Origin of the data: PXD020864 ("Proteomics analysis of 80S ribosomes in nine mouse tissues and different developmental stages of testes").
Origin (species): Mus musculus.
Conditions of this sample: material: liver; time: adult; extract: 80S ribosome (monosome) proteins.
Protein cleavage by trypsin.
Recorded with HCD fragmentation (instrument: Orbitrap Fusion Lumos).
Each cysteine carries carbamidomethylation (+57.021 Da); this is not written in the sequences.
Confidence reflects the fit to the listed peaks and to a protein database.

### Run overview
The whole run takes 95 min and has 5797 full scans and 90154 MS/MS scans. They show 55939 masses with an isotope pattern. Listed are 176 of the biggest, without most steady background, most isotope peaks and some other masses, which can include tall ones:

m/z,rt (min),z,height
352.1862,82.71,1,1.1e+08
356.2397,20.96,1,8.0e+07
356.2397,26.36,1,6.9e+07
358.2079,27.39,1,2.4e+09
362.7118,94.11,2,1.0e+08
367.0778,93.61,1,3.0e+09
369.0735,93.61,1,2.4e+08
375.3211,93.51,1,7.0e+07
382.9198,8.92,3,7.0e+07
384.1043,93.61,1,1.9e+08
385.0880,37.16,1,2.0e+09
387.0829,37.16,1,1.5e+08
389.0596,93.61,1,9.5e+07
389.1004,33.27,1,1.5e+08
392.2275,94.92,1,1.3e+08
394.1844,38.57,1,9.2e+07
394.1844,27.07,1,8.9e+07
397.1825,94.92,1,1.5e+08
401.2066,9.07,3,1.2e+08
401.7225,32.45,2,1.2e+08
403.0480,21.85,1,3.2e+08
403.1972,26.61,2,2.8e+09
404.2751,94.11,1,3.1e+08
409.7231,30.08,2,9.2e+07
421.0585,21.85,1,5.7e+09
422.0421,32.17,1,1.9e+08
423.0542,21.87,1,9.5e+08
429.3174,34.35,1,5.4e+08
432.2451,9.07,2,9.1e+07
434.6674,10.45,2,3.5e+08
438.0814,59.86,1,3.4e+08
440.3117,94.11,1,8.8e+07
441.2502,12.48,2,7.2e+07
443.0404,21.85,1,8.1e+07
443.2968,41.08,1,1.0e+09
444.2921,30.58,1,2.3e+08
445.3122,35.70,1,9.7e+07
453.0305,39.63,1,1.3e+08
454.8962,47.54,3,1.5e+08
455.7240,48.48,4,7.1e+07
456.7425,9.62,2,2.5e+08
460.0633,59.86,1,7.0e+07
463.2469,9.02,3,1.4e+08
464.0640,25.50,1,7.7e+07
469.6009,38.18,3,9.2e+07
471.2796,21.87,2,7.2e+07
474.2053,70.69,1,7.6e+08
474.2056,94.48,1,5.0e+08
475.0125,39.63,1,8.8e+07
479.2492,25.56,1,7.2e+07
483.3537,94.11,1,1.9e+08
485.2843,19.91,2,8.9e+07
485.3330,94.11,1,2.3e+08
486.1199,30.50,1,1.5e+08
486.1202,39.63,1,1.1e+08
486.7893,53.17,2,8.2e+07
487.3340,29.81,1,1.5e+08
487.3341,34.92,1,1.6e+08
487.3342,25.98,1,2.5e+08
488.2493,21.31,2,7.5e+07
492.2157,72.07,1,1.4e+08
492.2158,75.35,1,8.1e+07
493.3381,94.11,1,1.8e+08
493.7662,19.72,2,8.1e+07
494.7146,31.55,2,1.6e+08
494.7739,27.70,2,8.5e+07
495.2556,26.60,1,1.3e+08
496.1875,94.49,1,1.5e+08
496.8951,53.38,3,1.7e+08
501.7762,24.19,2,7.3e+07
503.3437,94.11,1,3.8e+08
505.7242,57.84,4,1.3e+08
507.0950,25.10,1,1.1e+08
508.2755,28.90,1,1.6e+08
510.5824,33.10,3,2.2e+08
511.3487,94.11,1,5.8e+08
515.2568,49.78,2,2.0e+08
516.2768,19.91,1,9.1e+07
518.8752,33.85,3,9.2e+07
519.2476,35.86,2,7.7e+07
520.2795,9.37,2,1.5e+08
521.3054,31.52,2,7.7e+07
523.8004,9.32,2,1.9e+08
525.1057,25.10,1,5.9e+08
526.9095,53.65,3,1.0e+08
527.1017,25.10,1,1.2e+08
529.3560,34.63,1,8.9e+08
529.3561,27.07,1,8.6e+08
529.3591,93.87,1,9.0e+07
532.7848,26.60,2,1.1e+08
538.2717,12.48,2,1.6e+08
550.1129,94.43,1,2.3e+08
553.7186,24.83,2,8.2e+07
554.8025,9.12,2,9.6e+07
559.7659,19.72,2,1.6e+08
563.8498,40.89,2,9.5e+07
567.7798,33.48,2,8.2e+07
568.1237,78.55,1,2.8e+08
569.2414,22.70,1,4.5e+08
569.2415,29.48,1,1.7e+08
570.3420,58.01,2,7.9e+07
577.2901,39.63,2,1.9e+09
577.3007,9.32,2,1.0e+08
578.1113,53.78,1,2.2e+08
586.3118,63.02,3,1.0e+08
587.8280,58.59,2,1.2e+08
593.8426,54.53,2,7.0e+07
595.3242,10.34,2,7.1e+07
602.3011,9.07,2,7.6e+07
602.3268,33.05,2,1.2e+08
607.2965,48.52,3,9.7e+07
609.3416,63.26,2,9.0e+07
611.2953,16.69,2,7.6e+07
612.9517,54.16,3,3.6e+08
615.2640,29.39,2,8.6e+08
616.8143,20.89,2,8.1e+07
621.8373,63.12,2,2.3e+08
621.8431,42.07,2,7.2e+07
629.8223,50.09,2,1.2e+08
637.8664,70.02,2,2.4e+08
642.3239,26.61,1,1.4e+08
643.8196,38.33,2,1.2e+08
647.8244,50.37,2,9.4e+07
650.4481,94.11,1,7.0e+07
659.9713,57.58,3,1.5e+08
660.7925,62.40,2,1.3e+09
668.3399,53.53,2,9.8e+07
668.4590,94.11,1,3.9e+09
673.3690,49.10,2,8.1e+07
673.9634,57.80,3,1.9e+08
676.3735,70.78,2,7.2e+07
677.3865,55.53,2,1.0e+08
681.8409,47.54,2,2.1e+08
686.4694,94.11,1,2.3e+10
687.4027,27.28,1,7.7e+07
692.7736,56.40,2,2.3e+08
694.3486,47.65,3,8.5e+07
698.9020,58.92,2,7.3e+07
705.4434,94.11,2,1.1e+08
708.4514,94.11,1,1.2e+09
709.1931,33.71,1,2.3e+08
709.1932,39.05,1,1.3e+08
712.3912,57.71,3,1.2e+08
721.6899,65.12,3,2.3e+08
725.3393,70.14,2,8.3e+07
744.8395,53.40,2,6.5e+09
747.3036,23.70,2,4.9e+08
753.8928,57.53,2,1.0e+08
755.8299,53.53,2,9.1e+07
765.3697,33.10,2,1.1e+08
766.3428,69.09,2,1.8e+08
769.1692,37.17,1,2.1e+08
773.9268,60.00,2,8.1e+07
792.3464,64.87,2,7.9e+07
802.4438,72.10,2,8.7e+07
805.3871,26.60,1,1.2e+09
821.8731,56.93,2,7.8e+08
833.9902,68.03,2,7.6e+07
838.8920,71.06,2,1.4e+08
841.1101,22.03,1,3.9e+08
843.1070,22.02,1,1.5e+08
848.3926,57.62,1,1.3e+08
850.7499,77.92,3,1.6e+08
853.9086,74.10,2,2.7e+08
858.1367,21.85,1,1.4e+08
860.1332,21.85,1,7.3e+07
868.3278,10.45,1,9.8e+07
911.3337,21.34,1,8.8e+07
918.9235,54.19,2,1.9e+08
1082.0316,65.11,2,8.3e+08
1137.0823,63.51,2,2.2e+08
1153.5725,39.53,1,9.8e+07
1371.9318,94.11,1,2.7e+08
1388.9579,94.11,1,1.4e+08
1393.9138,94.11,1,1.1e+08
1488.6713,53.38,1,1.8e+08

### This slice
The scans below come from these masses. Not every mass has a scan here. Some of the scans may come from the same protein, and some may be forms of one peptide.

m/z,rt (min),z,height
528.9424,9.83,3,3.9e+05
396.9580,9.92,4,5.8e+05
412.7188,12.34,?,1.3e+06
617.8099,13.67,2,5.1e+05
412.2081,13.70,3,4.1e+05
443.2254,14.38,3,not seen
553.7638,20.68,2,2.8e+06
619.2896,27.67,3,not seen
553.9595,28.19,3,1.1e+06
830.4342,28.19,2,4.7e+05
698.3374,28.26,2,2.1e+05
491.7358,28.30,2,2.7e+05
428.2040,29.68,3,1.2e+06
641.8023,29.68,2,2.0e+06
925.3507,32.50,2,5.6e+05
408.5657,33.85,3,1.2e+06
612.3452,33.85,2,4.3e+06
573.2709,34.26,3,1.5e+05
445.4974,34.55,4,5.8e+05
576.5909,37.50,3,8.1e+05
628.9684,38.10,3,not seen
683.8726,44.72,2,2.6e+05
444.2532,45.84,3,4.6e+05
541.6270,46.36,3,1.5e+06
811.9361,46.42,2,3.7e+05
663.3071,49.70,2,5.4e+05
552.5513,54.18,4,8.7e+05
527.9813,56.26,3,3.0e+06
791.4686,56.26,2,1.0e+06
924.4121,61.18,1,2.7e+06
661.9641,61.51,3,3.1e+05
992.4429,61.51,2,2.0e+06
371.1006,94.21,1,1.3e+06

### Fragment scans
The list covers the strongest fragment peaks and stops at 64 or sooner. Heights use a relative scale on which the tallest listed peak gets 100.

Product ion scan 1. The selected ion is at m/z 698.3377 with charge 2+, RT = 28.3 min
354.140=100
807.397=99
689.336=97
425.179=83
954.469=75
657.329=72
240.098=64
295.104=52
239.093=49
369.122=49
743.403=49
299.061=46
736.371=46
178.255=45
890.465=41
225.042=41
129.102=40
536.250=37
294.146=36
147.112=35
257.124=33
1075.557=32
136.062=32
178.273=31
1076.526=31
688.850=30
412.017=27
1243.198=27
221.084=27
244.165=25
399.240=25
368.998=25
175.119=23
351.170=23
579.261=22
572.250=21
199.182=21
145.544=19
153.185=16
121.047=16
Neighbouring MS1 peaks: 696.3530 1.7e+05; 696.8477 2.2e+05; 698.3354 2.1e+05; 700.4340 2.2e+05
Suggested sequence: QQNAFATVNAGM[Oxidation]K (confidence 0.99)
From: Aldehyde oxidase 3 (Aox3, G3X982)
Matched peaks: y1+ 147.112, y2+ 294.146, y3+ 351.170, y5+ 536.250, y7+ 736.371, y8+ 807.397, y9+ 954.469, b2+ 257.124, y1-H2O+ 129.102, y8-CH4SO+ 743.403, y9-CH4SO+ 890.465, y11-CH4SO+ 1075.557, b2-NH3+ 240.098, b3-NH3+ 354.140, b4-NH3+ 425.179, b5-NH3+ 572.250, precursor-H2O++ 689.336

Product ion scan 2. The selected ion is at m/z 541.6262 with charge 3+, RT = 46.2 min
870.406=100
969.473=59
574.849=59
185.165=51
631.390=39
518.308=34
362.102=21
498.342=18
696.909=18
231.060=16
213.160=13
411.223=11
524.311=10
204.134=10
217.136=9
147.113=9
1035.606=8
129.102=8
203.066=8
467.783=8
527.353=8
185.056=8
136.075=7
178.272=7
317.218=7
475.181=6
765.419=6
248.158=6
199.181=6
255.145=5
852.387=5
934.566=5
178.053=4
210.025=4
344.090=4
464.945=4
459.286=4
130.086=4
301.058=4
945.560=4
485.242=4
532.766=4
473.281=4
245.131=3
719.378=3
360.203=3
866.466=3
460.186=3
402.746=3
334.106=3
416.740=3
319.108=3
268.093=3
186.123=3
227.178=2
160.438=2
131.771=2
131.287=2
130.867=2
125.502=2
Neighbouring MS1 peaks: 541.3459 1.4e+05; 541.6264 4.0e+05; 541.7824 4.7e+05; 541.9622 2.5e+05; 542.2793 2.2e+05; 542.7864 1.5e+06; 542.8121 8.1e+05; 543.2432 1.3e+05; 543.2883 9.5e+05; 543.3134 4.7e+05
Suggested sequence: DDMLITGGRHPLLGK (confidence 0.99)
From: Aldehyde oxidase 3 (Aox3, G3X982)
Matched peaks: y1+ 147.113, y2+ 204.134, y3+ 317.218, y5+ 527.353, y9+ 934.566, y9++ 467.783, y10+ 1035.606, y10++ 518.308, y11++ 574.849, y12++ 631.390, y13++ 696.909, y13+++ 464.945, b2+ 231.060, b3+ 362.102, b4+ 475.181, y1-H2O+ 129.102, y1-NH3+ 130.086, y2-H2O+ 186.123, b3-H2O+ 344.090, a2+ 203.066, a3+ 334.106

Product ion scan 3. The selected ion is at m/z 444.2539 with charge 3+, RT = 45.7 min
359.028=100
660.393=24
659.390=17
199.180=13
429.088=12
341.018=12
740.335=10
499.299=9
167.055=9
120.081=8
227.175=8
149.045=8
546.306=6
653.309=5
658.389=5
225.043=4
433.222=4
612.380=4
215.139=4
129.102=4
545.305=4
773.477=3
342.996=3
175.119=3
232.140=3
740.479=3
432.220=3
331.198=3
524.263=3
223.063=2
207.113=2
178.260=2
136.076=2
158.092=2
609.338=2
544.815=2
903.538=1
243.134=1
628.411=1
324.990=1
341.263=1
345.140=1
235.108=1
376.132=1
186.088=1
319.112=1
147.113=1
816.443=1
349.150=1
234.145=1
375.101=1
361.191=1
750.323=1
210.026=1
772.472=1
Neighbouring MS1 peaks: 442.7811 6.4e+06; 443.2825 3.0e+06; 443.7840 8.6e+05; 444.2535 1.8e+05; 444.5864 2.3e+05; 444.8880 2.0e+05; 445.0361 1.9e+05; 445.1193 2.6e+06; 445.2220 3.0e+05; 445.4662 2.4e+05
Suggested sequence: LENAYKIPNLR (confidence 0.90)
From: Aldehyde oxidase 3 (Aox3, G3X982)
Matched peaks: y1+ 175.119, y4+ 499.299, y5+ 612.380, y6+ 740.479, y7+ 903.538, y9++ 544.815, y10++ 609.338, b2+ 243.134, y1-NH3+ 158.092, a2+ 215.139, imm. Y 136.076

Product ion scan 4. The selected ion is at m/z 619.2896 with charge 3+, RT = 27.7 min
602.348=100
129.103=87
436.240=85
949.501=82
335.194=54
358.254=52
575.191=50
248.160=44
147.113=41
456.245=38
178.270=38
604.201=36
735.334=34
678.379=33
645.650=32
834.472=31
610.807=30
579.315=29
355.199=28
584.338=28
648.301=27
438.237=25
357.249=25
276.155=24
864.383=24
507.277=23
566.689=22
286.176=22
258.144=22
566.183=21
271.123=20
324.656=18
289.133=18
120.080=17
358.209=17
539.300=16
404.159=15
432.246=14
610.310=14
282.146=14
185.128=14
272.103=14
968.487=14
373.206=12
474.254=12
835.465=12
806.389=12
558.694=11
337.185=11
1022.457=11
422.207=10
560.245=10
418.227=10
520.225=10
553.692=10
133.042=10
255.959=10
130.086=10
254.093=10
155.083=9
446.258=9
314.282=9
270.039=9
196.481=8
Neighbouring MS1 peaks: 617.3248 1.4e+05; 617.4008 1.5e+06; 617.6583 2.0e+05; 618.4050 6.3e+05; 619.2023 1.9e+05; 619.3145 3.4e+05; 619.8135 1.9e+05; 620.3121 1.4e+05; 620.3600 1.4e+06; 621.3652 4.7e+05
Suggested sequence: KMKPDFSSAESPEMSGK (confidence 0.90)
From: Dehydrogenase/reductase SDR family member 1 (Dhrs1, Q99L04)
Matched peaks: y1+ 147.113, y4+ 422.207, y6+ 648.301, y6++ 324.656, y7+ 735.334, y8+ 864.383, y10+ 1022.457, y1-H2O+ 129.103, y1-NH3+ 130.086, imm. F 120.080
Likely interfering peptide: CKDGVVFGVEK [z=2] - y2+ 276.155, b2+ 289.133, b3+ 404.159, y4+ 432.246, y5+ 579.315, y6+ 678.379, b7+ 806.389, y8+ 834.472, y9+ 949.501

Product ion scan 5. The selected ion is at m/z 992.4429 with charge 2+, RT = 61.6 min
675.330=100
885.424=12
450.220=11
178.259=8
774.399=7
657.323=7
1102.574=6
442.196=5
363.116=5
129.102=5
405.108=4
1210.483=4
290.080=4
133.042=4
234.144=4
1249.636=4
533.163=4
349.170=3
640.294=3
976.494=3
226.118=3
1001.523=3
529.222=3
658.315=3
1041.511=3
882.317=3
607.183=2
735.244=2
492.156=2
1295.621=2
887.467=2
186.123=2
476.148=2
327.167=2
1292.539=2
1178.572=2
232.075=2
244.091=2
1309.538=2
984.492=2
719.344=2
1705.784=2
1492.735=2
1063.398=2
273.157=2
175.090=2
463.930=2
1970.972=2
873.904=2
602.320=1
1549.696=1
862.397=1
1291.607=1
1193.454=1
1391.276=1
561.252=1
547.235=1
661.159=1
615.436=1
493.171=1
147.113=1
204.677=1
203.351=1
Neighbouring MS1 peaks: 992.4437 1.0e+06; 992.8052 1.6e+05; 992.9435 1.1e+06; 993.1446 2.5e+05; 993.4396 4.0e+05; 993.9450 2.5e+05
Suggested sequence: MACEDQFTNLVPQTDSK (confidence 0.99)
From: Aldehyde oxidase 3 (Aox3, G3X982)
Matched peaks: y1+ 147.113, y2+ 234.144, y3+ 349.170, y4+ 450.220, y6+ 675.330, y7+ 774.399, y9+ 1001.523, y10+ 1102.574, y11+ 1249.636, y13+ 1492.735, b3+ 363.116, b4+ 492.156, b5+ 607.183, b6+ 735.244, b7+ 882.317, b10+ 1210.483, b11+ 1309.538, y1-H2O+ 129.102, y5-NH3+ 561.252, y6-H2O+ 657.323, y9-NH3+ 984.492, b10-NH3+ 1193.454, b11-NH3+ 1292.539, a2+ 175.090, internal-PQ 226.118, internal-AC 232.075, internal-DQ 244.091, internal-CE 290.080, internal-PQT 327.167, internal-CED 405.108, internal-PQTDS 529.222, internal-CEDQ 533.163, imm. C(cam) 133.042

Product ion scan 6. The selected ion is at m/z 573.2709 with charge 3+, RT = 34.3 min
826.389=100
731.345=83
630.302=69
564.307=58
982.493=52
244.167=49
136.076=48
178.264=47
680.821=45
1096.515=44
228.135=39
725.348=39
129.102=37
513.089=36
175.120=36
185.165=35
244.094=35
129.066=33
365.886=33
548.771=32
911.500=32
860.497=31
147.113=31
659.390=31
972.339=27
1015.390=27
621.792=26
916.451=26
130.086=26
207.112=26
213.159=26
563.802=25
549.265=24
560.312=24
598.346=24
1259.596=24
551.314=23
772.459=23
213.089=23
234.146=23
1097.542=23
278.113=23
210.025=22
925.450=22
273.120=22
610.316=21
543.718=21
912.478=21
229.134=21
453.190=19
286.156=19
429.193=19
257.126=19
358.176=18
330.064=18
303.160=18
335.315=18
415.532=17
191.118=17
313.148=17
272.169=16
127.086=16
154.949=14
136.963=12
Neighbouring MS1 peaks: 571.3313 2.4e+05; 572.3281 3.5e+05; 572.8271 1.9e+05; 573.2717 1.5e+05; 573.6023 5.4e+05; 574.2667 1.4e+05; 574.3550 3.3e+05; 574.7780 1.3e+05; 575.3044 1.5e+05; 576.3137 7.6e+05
Suggested sequence: AGQTTYNGVTDCFRK (confidence 0.99)
From: Electrogenic aspartate/glutamate antiporter SLC25A13, mitochondrial (Slc25a13, Q9QXX4)
Matched peaks: y1+ 147.113, y4+ 610.316, y5+ 725.348, y6+ 826.389, y7+ 925.450, y8+ 982.493, y9+ 1096.515, y9++ 548.771, y10+ 1259.596, y10++ 630.302, y11++ 680.821, y12++ 731.345, b2+ 129.066, b3+ 257.126, b4+ 358.176, y1-H2O+ 129.102, y1-NH3+ 130.086, y10-NH3++ 621.792, a3+ 229.134, imm. Y 136.076

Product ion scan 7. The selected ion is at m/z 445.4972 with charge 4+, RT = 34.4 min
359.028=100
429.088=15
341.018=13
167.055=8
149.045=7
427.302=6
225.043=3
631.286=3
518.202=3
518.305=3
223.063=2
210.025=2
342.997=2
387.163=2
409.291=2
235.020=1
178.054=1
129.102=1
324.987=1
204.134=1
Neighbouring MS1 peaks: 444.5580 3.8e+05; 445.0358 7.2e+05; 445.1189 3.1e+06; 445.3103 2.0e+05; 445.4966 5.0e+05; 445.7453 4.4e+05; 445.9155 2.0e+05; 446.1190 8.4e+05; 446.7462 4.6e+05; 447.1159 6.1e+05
Against scan 2, this peptide measures about 156.10 Da heavier. Recurring here: that scan's y2+ and y10++. Shifted by that mass: scan 2's b2+ to 387.163 (b3+ here), b3+ to 518.202 (b4+ here), b4+ to 631.286 (b5+ here).
Suggested sequence: RDDMLITGGRHPLLGK (confidence 0.90)
From: Aldehyde oxidase 3 (Aox3, G3X982)
Matched peaks: y2+ 204.134, y10++ 518.305, b3+ 387.163, b4+ 518.202, b5+ 631.286, y1-H2O+ 129.102

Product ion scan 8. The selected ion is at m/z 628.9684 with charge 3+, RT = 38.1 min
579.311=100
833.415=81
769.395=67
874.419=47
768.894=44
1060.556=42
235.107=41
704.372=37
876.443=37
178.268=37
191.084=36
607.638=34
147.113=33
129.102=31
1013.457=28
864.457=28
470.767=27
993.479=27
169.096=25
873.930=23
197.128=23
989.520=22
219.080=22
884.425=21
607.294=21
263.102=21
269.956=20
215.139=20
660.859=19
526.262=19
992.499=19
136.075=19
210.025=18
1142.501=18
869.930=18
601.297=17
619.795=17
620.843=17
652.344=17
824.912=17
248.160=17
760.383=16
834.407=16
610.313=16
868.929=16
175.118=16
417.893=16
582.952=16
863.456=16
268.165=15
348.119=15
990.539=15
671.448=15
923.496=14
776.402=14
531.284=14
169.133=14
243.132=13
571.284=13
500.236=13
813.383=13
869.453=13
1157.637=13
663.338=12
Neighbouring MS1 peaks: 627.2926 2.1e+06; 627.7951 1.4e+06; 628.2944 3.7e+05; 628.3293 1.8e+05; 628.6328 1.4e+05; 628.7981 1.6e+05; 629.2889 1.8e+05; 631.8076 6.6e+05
Suggested sequence: M[Oxidation]AEESQNTVLTFRGER as its M+1 isotope (confidence 0.90)
From: Aldehyde oxidase 3 (Aox3, G3X982)
Matched peaks: y1+ 175.118, y11++ 660.859, y12++ 704.372, y13++ 768.894, y14++ 833.415, y15++ 868.929, b2+ 219.080, b3+ 348.119, y9-NH3++ 531.284, y11-NH3++ 652.344, y13-NH3++ 760.383, y14-NH3++ 824.912, a2+ 191.084, y13++ 13C 769.395

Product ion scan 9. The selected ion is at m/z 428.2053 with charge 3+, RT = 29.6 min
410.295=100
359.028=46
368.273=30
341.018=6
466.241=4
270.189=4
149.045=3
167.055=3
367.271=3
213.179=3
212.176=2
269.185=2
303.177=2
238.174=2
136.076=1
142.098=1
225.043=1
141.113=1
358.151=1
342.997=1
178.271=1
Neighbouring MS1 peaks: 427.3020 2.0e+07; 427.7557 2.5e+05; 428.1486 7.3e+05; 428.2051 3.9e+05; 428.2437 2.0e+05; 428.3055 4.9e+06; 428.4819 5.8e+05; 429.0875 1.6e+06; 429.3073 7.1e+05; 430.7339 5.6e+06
Suggested sequence: GHYLCSVYGAR (confidence 0.90)
From: Dehydrogenase/reductase SDR family member 1 (Dhrs1, Q99L04)
Matched peaks: y3+ 303.177, y4+ 466.241, b3+ 358.151, imm. Y 136.076

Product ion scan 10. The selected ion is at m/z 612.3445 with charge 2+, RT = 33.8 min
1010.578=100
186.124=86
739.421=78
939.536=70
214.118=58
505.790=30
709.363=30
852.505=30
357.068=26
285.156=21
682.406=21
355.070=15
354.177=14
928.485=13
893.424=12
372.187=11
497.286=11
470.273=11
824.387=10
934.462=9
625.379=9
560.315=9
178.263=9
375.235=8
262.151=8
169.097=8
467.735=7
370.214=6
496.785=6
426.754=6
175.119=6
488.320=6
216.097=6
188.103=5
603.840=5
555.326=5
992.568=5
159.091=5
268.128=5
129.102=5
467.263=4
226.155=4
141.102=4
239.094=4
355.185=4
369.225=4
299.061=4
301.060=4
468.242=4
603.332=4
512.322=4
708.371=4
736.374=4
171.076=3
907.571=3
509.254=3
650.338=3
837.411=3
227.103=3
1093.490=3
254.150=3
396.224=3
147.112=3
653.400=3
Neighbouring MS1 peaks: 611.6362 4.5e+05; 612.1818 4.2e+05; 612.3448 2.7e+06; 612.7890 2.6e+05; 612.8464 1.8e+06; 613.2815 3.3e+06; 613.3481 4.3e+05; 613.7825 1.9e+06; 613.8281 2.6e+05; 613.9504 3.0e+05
Suggested sequence: NVASLGGHIISR (confidence 0.99)
From: Aldehyde oxidase 3 (Aox3, G3X982)
Matched peaks: y1+ 175.119, y2+ 262.151, y3+ 375.235, y4+ 488.320, y5+ 625.379, y6+ 682.406, y7+ 739.421, y7++ 370.214, y8+ 852.505, y8++ 426.754, y9+ 939.536, y9++ 470.273, y10+ 1010.578, y10++ 505.790, y11++ 555.326, b2+ 214.118, b3+ 285.156, b4+ 372.187, b8+ 736.374, y10-H2O+ 992.568, y10-H2O++ 496.785, b3-NH3+ 268.128, b4-H2O+ 354.177, b5-H2O+ 467.263, b5-NH3+ 468.242, a2+ 186.124
Likely interfering peptide: NTWDPDQPPR [z=2] - b2+ 216.097, y3+ 369.225, y4+ 497.286, y6+ 709.363, y7+ 824.387

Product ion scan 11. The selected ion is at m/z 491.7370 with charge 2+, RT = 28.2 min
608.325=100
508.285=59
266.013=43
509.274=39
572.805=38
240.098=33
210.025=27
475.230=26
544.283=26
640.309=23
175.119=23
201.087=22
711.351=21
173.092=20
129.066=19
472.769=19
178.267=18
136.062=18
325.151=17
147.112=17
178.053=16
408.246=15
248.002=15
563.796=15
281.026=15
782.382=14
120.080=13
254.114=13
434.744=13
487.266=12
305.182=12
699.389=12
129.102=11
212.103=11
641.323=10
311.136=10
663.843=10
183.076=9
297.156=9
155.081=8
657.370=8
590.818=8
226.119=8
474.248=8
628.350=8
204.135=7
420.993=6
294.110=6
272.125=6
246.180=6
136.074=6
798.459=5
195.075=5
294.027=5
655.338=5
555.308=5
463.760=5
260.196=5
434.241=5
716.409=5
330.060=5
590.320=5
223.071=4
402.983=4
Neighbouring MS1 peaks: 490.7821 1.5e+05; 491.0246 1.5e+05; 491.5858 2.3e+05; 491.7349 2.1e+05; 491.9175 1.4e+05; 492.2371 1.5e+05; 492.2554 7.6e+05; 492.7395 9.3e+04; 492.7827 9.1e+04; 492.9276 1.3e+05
Suggested sequence: EAAAMGFTGK (confidence 0.99)
From: Citramalyl-CoA lyase, mitochondrial (Clybl, Q8R4N0)
Matched peaks: y1+ 147.112, y2+ 204.135, y3+ 305.182, y5+ 509.274, y6+ 640.309, y7+ 711.351, y8+ 782.382, b2+ 201.087, b3+ 272.125, y1-H2O+ 129.102, y4-H2O+ 434.241, b2-H2O+ 183.076, b3-H2O+ 254.114, b4-H2O+ 325.151, a2+ 173.092, imm. F 120.080

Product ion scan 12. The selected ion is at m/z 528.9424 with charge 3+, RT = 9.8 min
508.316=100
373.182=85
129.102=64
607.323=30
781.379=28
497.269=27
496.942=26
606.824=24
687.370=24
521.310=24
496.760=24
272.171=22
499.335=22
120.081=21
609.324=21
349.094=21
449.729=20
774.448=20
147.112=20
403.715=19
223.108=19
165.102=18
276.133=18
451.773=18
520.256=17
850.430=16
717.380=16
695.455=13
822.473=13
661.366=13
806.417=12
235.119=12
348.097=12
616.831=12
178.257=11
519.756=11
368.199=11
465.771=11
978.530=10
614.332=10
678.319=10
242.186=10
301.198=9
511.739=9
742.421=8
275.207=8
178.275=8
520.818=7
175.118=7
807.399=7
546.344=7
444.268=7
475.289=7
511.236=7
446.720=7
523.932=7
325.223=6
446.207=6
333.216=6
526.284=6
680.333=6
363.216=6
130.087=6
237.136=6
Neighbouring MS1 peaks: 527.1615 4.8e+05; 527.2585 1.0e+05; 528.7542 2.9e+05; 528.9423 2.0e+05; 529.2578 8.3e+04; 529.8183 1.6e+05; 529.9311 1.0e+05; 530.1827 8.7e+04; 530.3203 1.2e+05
Suggested sequence: TRDPHKYPDISQK (confidence 0.99)
From: Aldehyde oxidase 3 (Aox3, G3X982)
Matched peaks: y1+ 147.112, y4+ 475.289, y6+ 687.370, y7+ 850.430, y8+ 978.530, y10++ 606.824, b3+ 373.182, b6++ 368.199, b7++ 449.729, y1-H2O+ 129.102, y1-NH3+ 130.087, b6-H2O+ 717.380, internal-PHK 363.216, y10++ 13C 607.323

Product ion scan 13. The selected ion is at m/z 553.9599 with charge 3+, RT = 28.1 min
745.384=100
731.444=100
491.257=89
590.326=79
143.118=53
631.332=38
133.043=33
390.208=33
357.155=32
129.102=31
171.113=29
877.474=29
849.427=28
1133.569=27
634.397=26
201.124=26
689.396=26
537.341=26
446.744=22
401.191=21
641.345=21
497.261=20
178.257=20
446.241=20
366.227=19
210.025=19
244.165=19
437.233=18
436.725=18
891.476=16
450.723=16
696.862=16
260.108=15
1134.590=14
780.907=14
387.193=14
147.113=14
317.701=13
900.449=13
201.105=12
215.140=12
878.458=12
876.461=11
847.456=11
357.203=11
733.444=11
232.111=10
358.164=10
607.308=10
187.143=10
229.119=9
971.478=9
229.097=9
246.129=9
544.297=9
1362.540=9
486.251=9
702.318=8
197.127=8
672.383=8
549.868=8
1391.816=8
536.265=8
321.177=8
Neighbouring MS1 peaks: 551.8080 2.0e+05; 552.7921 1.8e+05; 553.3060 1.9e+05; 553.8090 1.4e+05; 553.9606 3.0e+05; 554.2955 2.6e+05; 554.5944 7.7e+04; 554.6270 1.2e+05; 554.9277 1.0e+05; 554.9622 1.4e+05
Suggested sequence: VAPMKGQVCVVTGASR (confidence 0.99)
From: Dehydrogenase/reductase SDR family member 1 (Dhrs1, Q99L04)
Matched peaks: y4+ 390.208, y5+ 491.257, y5++ 246.129, y6+ 590.326, y7+ 689.396, y8+ 849.427, y11+ 1133.569, y12++ 631.332, y13++ 696.862, y14++ 745.384, y14+++ 497.261, y15++ 780.907, b2+ 171.113, b9+ 971.478, b9++ 486.251, a2+ 143.118, internal-PMKGQV 641.345, imm. C(cam) 133.043

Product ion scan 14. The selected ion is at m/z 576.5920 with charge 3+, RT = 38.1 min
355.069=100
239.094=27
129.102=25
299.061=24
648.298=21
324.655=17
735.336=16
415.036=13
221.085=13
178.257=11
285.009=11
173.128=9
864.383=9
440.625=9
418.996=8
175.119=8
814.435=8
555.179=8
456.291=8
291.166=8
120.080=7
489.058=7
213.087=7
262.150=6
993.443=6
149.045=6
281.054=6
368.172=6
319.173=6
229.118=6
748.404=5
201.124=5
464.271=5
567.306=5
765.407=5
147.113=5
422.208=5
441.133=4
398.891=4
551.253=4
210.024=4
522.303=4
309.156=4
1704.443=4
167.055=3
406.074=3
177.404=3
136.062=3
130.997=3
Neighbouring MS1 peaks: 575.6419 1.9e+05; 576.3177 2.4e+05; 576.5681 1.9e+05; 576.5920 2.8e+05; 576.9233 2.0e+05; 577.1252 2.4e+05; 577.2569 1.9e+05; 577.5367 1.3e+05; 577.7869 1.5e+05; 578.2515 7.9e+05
Relative to scan 4, the neutral mass is about 128.09 Da lighter. Recurring here: that scan's y1+, y4+, y6+, y6++ and y7+.
Suggested sequence: MKPDFSSAESPEMSGK (confidence 0.90)
From: Dehydrogenase/reductase SDR family member 1 (Dhrs1, Q99L04)
Matched peaks: y1+ 147.113, y3+ 291.166, y4+ 422.208, y5+ 551.253, y6+ 648.298, y6++ 324.655, y7+ 735.336, y7++ 368.172, b8+ 864.383, b9+ 993.443, y1-H2O+ 129.102, imm. F 120.080

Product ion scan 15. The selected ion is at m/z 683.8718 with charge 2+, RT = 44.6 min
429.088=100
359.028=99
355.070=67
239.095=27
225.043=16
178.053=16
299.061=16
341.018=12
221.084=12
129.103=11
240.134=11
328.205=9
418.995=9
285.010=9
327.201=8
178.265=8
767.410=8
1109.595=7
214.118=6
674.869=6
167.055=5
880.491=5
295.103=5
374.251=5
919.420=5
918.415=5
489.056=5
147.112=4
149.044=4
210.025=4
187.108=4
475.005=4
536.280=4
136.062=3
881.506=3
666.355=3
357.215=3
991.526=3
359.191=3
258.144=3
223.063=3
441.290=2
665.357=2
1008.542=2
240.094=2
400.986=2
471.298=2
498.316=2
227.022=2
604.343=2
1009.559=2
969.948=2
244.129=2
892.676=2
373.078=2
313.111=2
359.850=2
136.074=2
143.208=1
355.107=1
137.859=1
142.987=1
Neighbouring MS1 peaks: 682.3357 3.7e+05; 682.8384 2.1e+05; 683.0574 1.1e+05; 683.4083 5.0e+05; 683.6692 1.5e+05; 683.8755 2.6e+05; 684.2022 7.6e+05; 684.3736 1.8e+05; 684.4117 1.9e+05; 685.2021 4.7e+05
Suggested sequence: EKTQIYCALLK (confidence 0.90)
From: Aldehyde oxidase 3 (Aox3, G3X982)
Matched peaks: y1+ 147.112, y5+ 604.343, y6+ 767.410, y7+ 880.491, y8+ 1008.542, y9+ 1109.595, b2+ 258.144, b3+ 359.191, y1-H2O+ 129.103, y8-NH3+ 991.526, b2-H2O+ 240.134, precursor-H2O++ 674.869, imm. Y 136.074

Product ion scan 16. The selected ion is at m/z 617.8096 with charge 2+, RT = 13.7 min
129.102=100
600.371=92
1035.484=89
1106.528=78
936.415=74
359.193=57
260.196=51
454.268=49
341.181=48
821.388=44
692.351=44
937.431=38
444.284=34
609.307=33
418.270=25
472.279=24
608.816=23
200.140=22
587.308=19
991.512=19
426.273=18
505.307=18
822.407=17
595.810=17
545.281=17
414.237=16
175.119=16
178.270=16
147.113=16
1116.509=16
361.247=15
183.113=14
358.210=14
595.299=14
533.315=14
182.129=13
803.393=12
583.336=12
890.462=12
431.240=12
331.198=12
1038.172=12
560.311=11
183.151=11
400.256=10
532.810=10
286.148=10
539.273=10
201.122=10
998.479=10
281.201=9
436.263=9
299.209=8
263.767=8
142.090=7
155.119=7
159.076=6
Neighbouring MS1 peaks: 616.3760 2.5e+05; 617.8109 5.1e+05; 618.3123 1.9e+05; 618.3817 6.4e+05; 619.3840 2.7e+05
Suggested sequence: KAVDEFNQQR (confidence 0.99)
From: Aldehyde oxidase 3 (Aox3, G3X982)
Matched peaks: y1+ 175.119, y3+ 431.240, y4+ 545.281, y5+ 692.351, y6+ 821.388, y7+ 936.415, y8+ 1035.484, y9+ 1106.528, b2+ 200.140, b3+ 299.209, b4+ 414.237, y2-NH3+ 286.148, y6-H2O+ 803.393, b2-H2O+ 182.129, b2-NH3+ 183.113, b3-H2O+ 281.201, precursor-H2O++ 608.816, precursor-NH3++ 609.307

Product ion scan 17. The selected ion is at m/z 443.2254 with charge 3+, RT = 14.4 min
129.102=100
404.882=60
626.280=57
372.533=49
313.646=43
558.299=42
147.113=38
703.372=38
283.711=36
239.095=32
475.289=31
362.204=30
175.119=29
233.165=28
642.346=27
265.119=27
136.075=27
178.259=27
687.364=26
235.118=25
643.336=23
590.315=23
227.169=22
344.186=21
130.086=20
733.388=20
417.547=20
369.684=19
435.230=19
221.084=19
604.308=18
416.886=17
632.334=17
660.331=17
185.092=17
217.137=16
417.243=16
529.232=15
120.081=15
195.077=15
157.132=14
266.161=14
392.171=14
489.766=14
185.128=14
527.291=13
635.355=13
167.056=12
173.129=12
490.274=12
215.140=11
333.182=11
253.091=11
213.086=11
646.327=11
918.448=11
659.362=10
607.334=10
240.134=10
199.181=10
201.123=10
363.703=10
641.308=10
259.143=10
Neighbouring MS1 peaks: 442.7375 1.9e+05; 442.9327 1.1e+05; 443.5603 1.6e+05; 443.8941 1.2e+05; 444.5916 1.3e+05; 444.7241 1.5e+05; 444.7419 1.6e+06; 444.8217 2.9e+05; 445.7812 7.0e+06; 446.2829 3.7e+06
Compared with scan 12, this peptide measures about 257.15 Da lighter. Shared peaks include that scan's y1+, y4+ and y6+.
Suggested sequence: DPHKYPDISQK (confidence 0.99)
From: Aldehyde oxidase 3 (Aox3, G3X982)
Matched peaks: y1+ 147.113, y3+ 362.204, y4+ 475.289, y5+ 590.315, y6+ 687.364, y6++ 344.186, y8++ 489.766, y9++ 558.299, y9+++ 372.533, y10+++ 404.882, b2+ 213.086, b5+ 641.308, b6++ 369.684, y1-H2O+ 129.102, y1-NH3+ 130.086, b2-H2O+ 195.077, a2+ 185.092, imm. Y 136.075

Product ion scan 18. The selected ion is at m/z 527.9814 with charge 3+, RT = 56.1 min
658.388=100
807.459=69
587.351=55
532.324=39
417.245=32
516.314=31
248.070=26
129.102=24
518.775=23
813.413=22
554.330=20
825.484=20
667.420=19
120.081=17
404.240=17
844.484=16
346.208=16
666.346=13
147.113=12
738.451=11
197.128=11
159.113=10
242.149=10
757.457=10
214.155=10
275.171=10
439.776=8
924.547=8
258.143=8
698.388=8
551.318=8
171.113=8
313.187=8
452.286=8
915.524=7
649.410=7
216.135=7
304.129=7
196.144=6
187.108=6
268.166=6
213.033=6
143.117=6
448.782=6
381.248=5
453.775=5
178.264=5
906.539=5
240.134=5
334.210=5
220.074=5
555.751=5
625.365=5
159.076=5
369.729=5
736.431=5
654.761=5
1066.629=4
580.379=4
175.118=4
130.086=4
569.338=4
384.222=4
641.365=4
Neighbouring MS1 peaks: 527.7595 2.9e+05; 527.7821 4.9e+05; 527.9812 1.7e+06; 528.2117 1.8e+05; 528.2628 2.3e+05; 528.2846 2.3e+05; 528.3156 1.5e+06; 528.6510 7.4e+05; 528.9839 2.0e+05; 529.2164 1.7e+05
Suggested sequence: ASKPGLLASVAAVAAQK (confidence 0.99)
From: Aldehyde oxidase 3 (Aox3, G3X982)
Matched peaks: y1+ 147.113, y2+ 275.171, y3+ 346.208, y4+ 417.245, y5+ 516.314, y6+ 587.351, y7+ 658.388, y8+ 757.457, y9+ 844.484, y10+ 915.524, b2+ 159.076, b4+ 384.222, b6+ 554.330, b7+ 667.420, b7++ 334.210, b8+ 738.451, b8++ 369.729, b9+ 825.484, b10+ 924.547, b12+ 1066.629, y1-H2O+ 129.102, y1-NH3+ 130.086, y2-NH3+ 258.143, y7-NH3+ 641.365, b9-H2O++ 404.240, b10-H2O+ 906.539, b10-H2O++ 453.775, internal-GL-CO 143.117, internal-SV-CO 159.113, internal-GL 171.113, internal-SV 187.108, internal-SK 216.135, internal-VAA 242.149, internal-PGL 268.166, internal-SKP 313.187, internal-PGLL 381.248, internal-PGLLA 452.286

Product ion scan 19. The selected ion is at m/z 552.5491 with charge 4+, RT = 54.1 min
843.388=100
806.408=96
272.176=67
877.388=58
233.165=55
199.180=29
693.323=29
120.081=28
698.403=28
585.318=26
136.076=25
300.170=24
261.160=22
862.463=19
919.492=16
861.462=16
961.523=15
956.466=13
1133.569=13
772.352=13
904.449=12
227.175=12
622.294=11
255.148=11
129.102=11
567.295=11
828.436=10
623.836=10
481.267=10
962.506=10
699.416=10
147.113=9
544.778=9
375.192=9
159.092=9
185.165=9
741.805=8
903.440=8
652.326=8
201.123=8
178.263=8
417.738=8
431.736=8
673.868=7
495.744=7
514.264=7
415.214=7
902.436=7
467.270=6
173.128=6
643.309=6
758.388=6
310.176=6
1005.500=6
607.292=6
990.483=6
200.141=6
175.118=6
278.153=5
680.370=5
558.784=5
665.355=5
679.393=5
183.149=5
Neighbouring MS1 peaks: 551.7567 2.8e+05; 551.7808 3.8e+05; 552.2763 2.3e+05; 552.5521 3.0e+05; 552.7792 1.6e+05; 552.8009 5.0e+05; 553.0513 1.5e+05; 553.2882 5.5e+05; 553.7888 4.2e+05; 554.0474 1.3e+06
Suggested sequence: MKHPSAPLVIGNTYLGLHMK (confidence 0.99)
From: Aldehyde oxidase 3 (Aox3, G3X982)
Matched peaks: y1+ 147.113, y2+ 278.153, y3+ 415.214, y5+ 585.318, y6+ 698.403, y7+ 861.462, y8+ 962.506, y10+ 1133.569, y10++ 567.295, y11++ 623.836, b6+ 652.326, b7++ 375.192, b8+ 862.463, b8++ 431.736, b9+ 961.523, b9++ 481.267, b13++ 673.868, y1-H2O+ 129.102, y10-NH3++ 558.784, b13-NH3++ 665.355, imm. Y 136.076

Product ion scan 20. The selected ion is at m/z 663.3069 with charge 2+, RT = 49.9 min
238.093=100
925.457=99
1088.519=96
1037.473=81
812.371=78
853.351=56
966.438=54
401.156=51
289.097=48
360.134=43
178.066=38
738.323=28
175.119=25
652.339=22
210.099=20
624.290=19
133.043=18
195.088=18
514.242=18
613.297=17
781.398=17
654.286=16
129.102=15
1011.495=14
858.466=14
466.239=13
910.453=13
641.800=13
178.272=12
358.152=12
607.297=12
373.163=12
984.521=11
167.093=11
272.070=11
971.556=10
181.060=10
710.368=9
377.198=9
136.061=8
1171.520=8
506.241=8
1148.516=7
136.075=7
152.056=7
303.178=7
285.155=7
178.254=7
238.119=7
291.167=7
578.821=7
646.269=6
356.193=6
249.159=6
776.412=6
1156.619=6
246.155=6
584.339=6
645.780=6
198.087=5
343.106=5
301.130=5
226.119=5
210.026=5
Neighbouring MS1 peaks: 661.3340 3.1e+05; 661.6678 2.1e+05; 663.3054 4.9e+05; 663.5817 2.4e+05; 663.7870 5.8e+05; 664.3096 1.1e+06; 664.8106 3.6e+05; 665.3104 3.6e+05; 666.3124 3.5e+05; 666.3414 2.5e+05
Against scan 9, this peptide measures about 43.01 Da heavier. Shared peaks include that scan's y3+ and y4+. Shifted by that mass: scan 9's b3+ to 401.156.
Suggested sequence: [Carbamyl]-GHYLCSVYGAR (confidence 0.90)
From: Dehydrogenase/reductase SDR family member 1 (Dhrs1, Q99L04)
Matched peaks: y1+ 175.119, y2+ 246.155, y3+ 303.178, y4+ 466.239, y6+ 652.339, y7+ 812.371, y8+ 925.457, y9+ 1088.519, y10++ 613.297, b2+ 238.093, b3+ 401.156, b4+ 514.242, a2+ 210.099, a3+ 373.163, internal-HY 301.130, imm. C(cam) 133.043, imm. Y 136.075

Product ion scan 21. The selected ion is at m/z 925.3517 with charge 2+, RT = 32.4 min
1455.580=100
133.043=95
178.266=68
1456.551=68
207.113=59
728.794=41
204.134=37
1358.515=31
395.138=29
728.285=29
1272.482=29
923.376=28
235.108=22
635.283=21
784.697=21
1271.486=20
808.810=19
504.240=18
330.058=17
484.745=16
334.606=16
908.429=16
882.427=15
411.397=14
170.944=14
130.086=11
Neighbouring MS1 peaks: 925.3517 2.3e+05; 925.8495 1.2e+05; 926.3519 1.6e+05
Suggested sequence: SFCPSSTCCQMNGEGK (confidence 0.99)
From: Aldehyde oxidase 3 (Aox3, G3X982)
Matched peaks: y2+ 204.134, y5+ 504.240, y6+ 635.283, y8+ 923.376, y11+ 1271.486, y12+ 1358.515, y13+ 1455.580, y13++ 728.285, b2+ 235.108, b3+ 395.138, y1-NH3+ 130.086, a2+ 207.113, imm. C(cam) 133.043, y11+ 13C 1272.482

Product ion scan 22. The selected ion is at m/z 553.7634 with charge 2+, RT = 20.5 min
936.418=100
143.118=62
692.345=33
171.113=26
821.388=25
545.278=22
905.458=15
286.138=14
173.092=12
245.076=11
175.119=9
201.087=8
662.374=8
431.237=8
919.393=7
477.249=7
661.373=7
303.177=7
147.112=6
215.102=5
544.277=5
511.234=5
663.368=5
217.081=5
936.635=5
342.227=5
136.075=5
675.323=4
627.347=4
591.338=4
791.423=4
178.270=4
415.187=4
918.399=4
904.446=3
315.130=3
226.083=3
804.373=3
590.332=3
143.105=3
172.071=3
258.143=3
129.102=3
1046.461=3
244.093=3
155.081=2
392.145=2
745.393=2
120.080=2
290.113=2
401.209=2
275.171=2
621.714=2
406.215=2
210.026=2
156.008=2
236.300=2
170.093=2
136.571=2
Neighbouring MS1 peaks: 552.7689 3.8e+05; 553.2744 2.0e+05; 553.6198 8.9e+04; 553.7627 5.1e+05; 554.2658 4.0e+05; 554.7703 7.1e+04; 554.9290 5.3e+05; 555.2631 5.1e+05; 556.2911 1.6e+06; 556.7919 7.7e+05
Against scan 16, the neutral mass is about 128.09 Da lighter. Shared peaks include scan 16's y1+, y3+, y4+, y5+, y6+ and y7+. Shifted by that mass: scan 16's b3+ to 171.113 (b2+ here), b4+ to 286.138 (b3+ here).
Suggested sequence: AVDEFNQQR (confidence 0.99)
From: Aldehyde oxidase 3 (Aox3, G3X982)
Matched peaks: y1+ 175.119, y2+ 303.177, y3+ 431.237, y4+ 545.278, y5+ 692.345, y6+ 821.388, y7+ 936.418, b2+ 171.113, b3+ 286.138, b4+ 415.187, y5-NH3+ 675.323, y6-NH3+ 804.373, y7-H2O+ 918.399, y7-NH3+ 919.393, a2+ 143.118, a3+ 258.143, internal-VD 215.102, internal-DE-CO 217.081, internal-DE 245.076, internal-DEF 392.145, imm. F 120.080

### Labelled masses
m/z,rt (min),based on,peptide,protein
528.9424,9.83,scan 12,TRDPHKYPDISQK,Aox3
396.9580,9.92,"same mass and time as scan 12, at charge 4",TRDPHKYPDISQK,Aox3
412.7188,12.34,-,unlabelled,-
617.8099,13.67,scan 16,KAVDEFNQQR,Aox3
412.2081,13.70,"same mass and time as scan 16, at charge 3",KAVDEFNQQR,Aox3
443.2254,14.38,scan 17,DPHKYPDISQK,Aox3
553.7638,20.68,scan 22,AVDEFNQQR,Aox3
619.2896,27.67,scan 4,KMKPDFSSAESPEMSGK,Dhrs1
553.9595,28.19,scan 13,VAPMKGQVCVVTGASR,Dhrs1
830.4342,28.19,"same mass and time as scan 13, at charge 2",VAPMKGQVCVVTGASR,Dhrs1
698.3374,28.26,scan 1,QQNAFATVNAGM[Oxidation]K,Aox3
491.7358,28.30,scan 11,EAAAMGFTGK,Clybl
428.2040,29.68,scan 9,GHYLCSVYGAR,Dhrs1
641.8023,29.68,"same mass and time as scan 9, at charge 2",GHYLCSVYGAR,Dhrs1
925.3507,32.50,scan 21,SFCPSSTCCQMNGEGK,Aox3
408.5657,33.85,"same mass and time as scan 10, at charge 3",NVASLGGHIISR,Aox3
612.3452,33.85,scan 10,NVASLGGHIISR,Aox3
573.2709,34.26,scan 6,AGQTTYNGVTDCFRK,Slc25a13
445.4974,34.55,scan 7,RDDMLITGGRHPLLGK,Aox3
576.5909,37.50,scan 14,MKPDFSSAESPEMSGK,Dhrs1
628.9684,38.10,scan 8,M[Oxidation]AEESQNTVLTFRGER as its M+1 isotope,Aox3
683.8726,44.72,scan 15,EKTQIYCALLK,Aox3
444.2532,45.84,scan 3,LENAYKIPNLR,Aox3
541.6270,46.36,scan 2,DDMLITGGRHPLLGK,Aox3
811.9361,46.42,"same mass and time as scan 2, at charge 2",DDMLITGGRHPLLGK,Aox3
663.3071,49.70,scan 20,[Carbamyl]-GHYLCSVYGAR,Dhrs1
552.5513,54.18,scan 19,MKHPSAPLVIGNTYLGLHMK,Aox3
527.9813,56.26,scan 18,ASKPGLLASVAAVAAQK,Aox3
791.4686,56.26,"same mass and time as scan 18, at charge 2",ASKPGLLASVAAVAAQK,Aox3
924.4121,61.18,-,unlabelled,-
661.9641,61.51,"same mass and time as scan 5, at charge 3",MACEDQFTNLVPQTDSK,Aox3
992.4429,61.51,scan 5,MACEDQFTNLVPQTDSK,Aox3
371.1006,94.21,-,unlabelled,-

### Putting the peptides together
- Scans 1, 2, 3, 5, 7, 8, 10, 12, 15, 16, 17, 18, 19, 21 and 22: 15 peptides of Aldehyde oxidase 3 (Aox3, G3X982). These scans cover residues 166-181, 225-240, 257-276, 329-339, 351-362, 434-446, 536-548, 807-823, 835-850, 890-900, 987-996 and 1309-1325 of its 1335 residues.
- Scans 4, 9, 13, 14 and 20: 4 peptides of Dehydrogenase/reductase SDR family member 1 (Dhrs1, Q99L04). These scans cover residues 2-17, 126-136 and 218-234 of its 313 residues.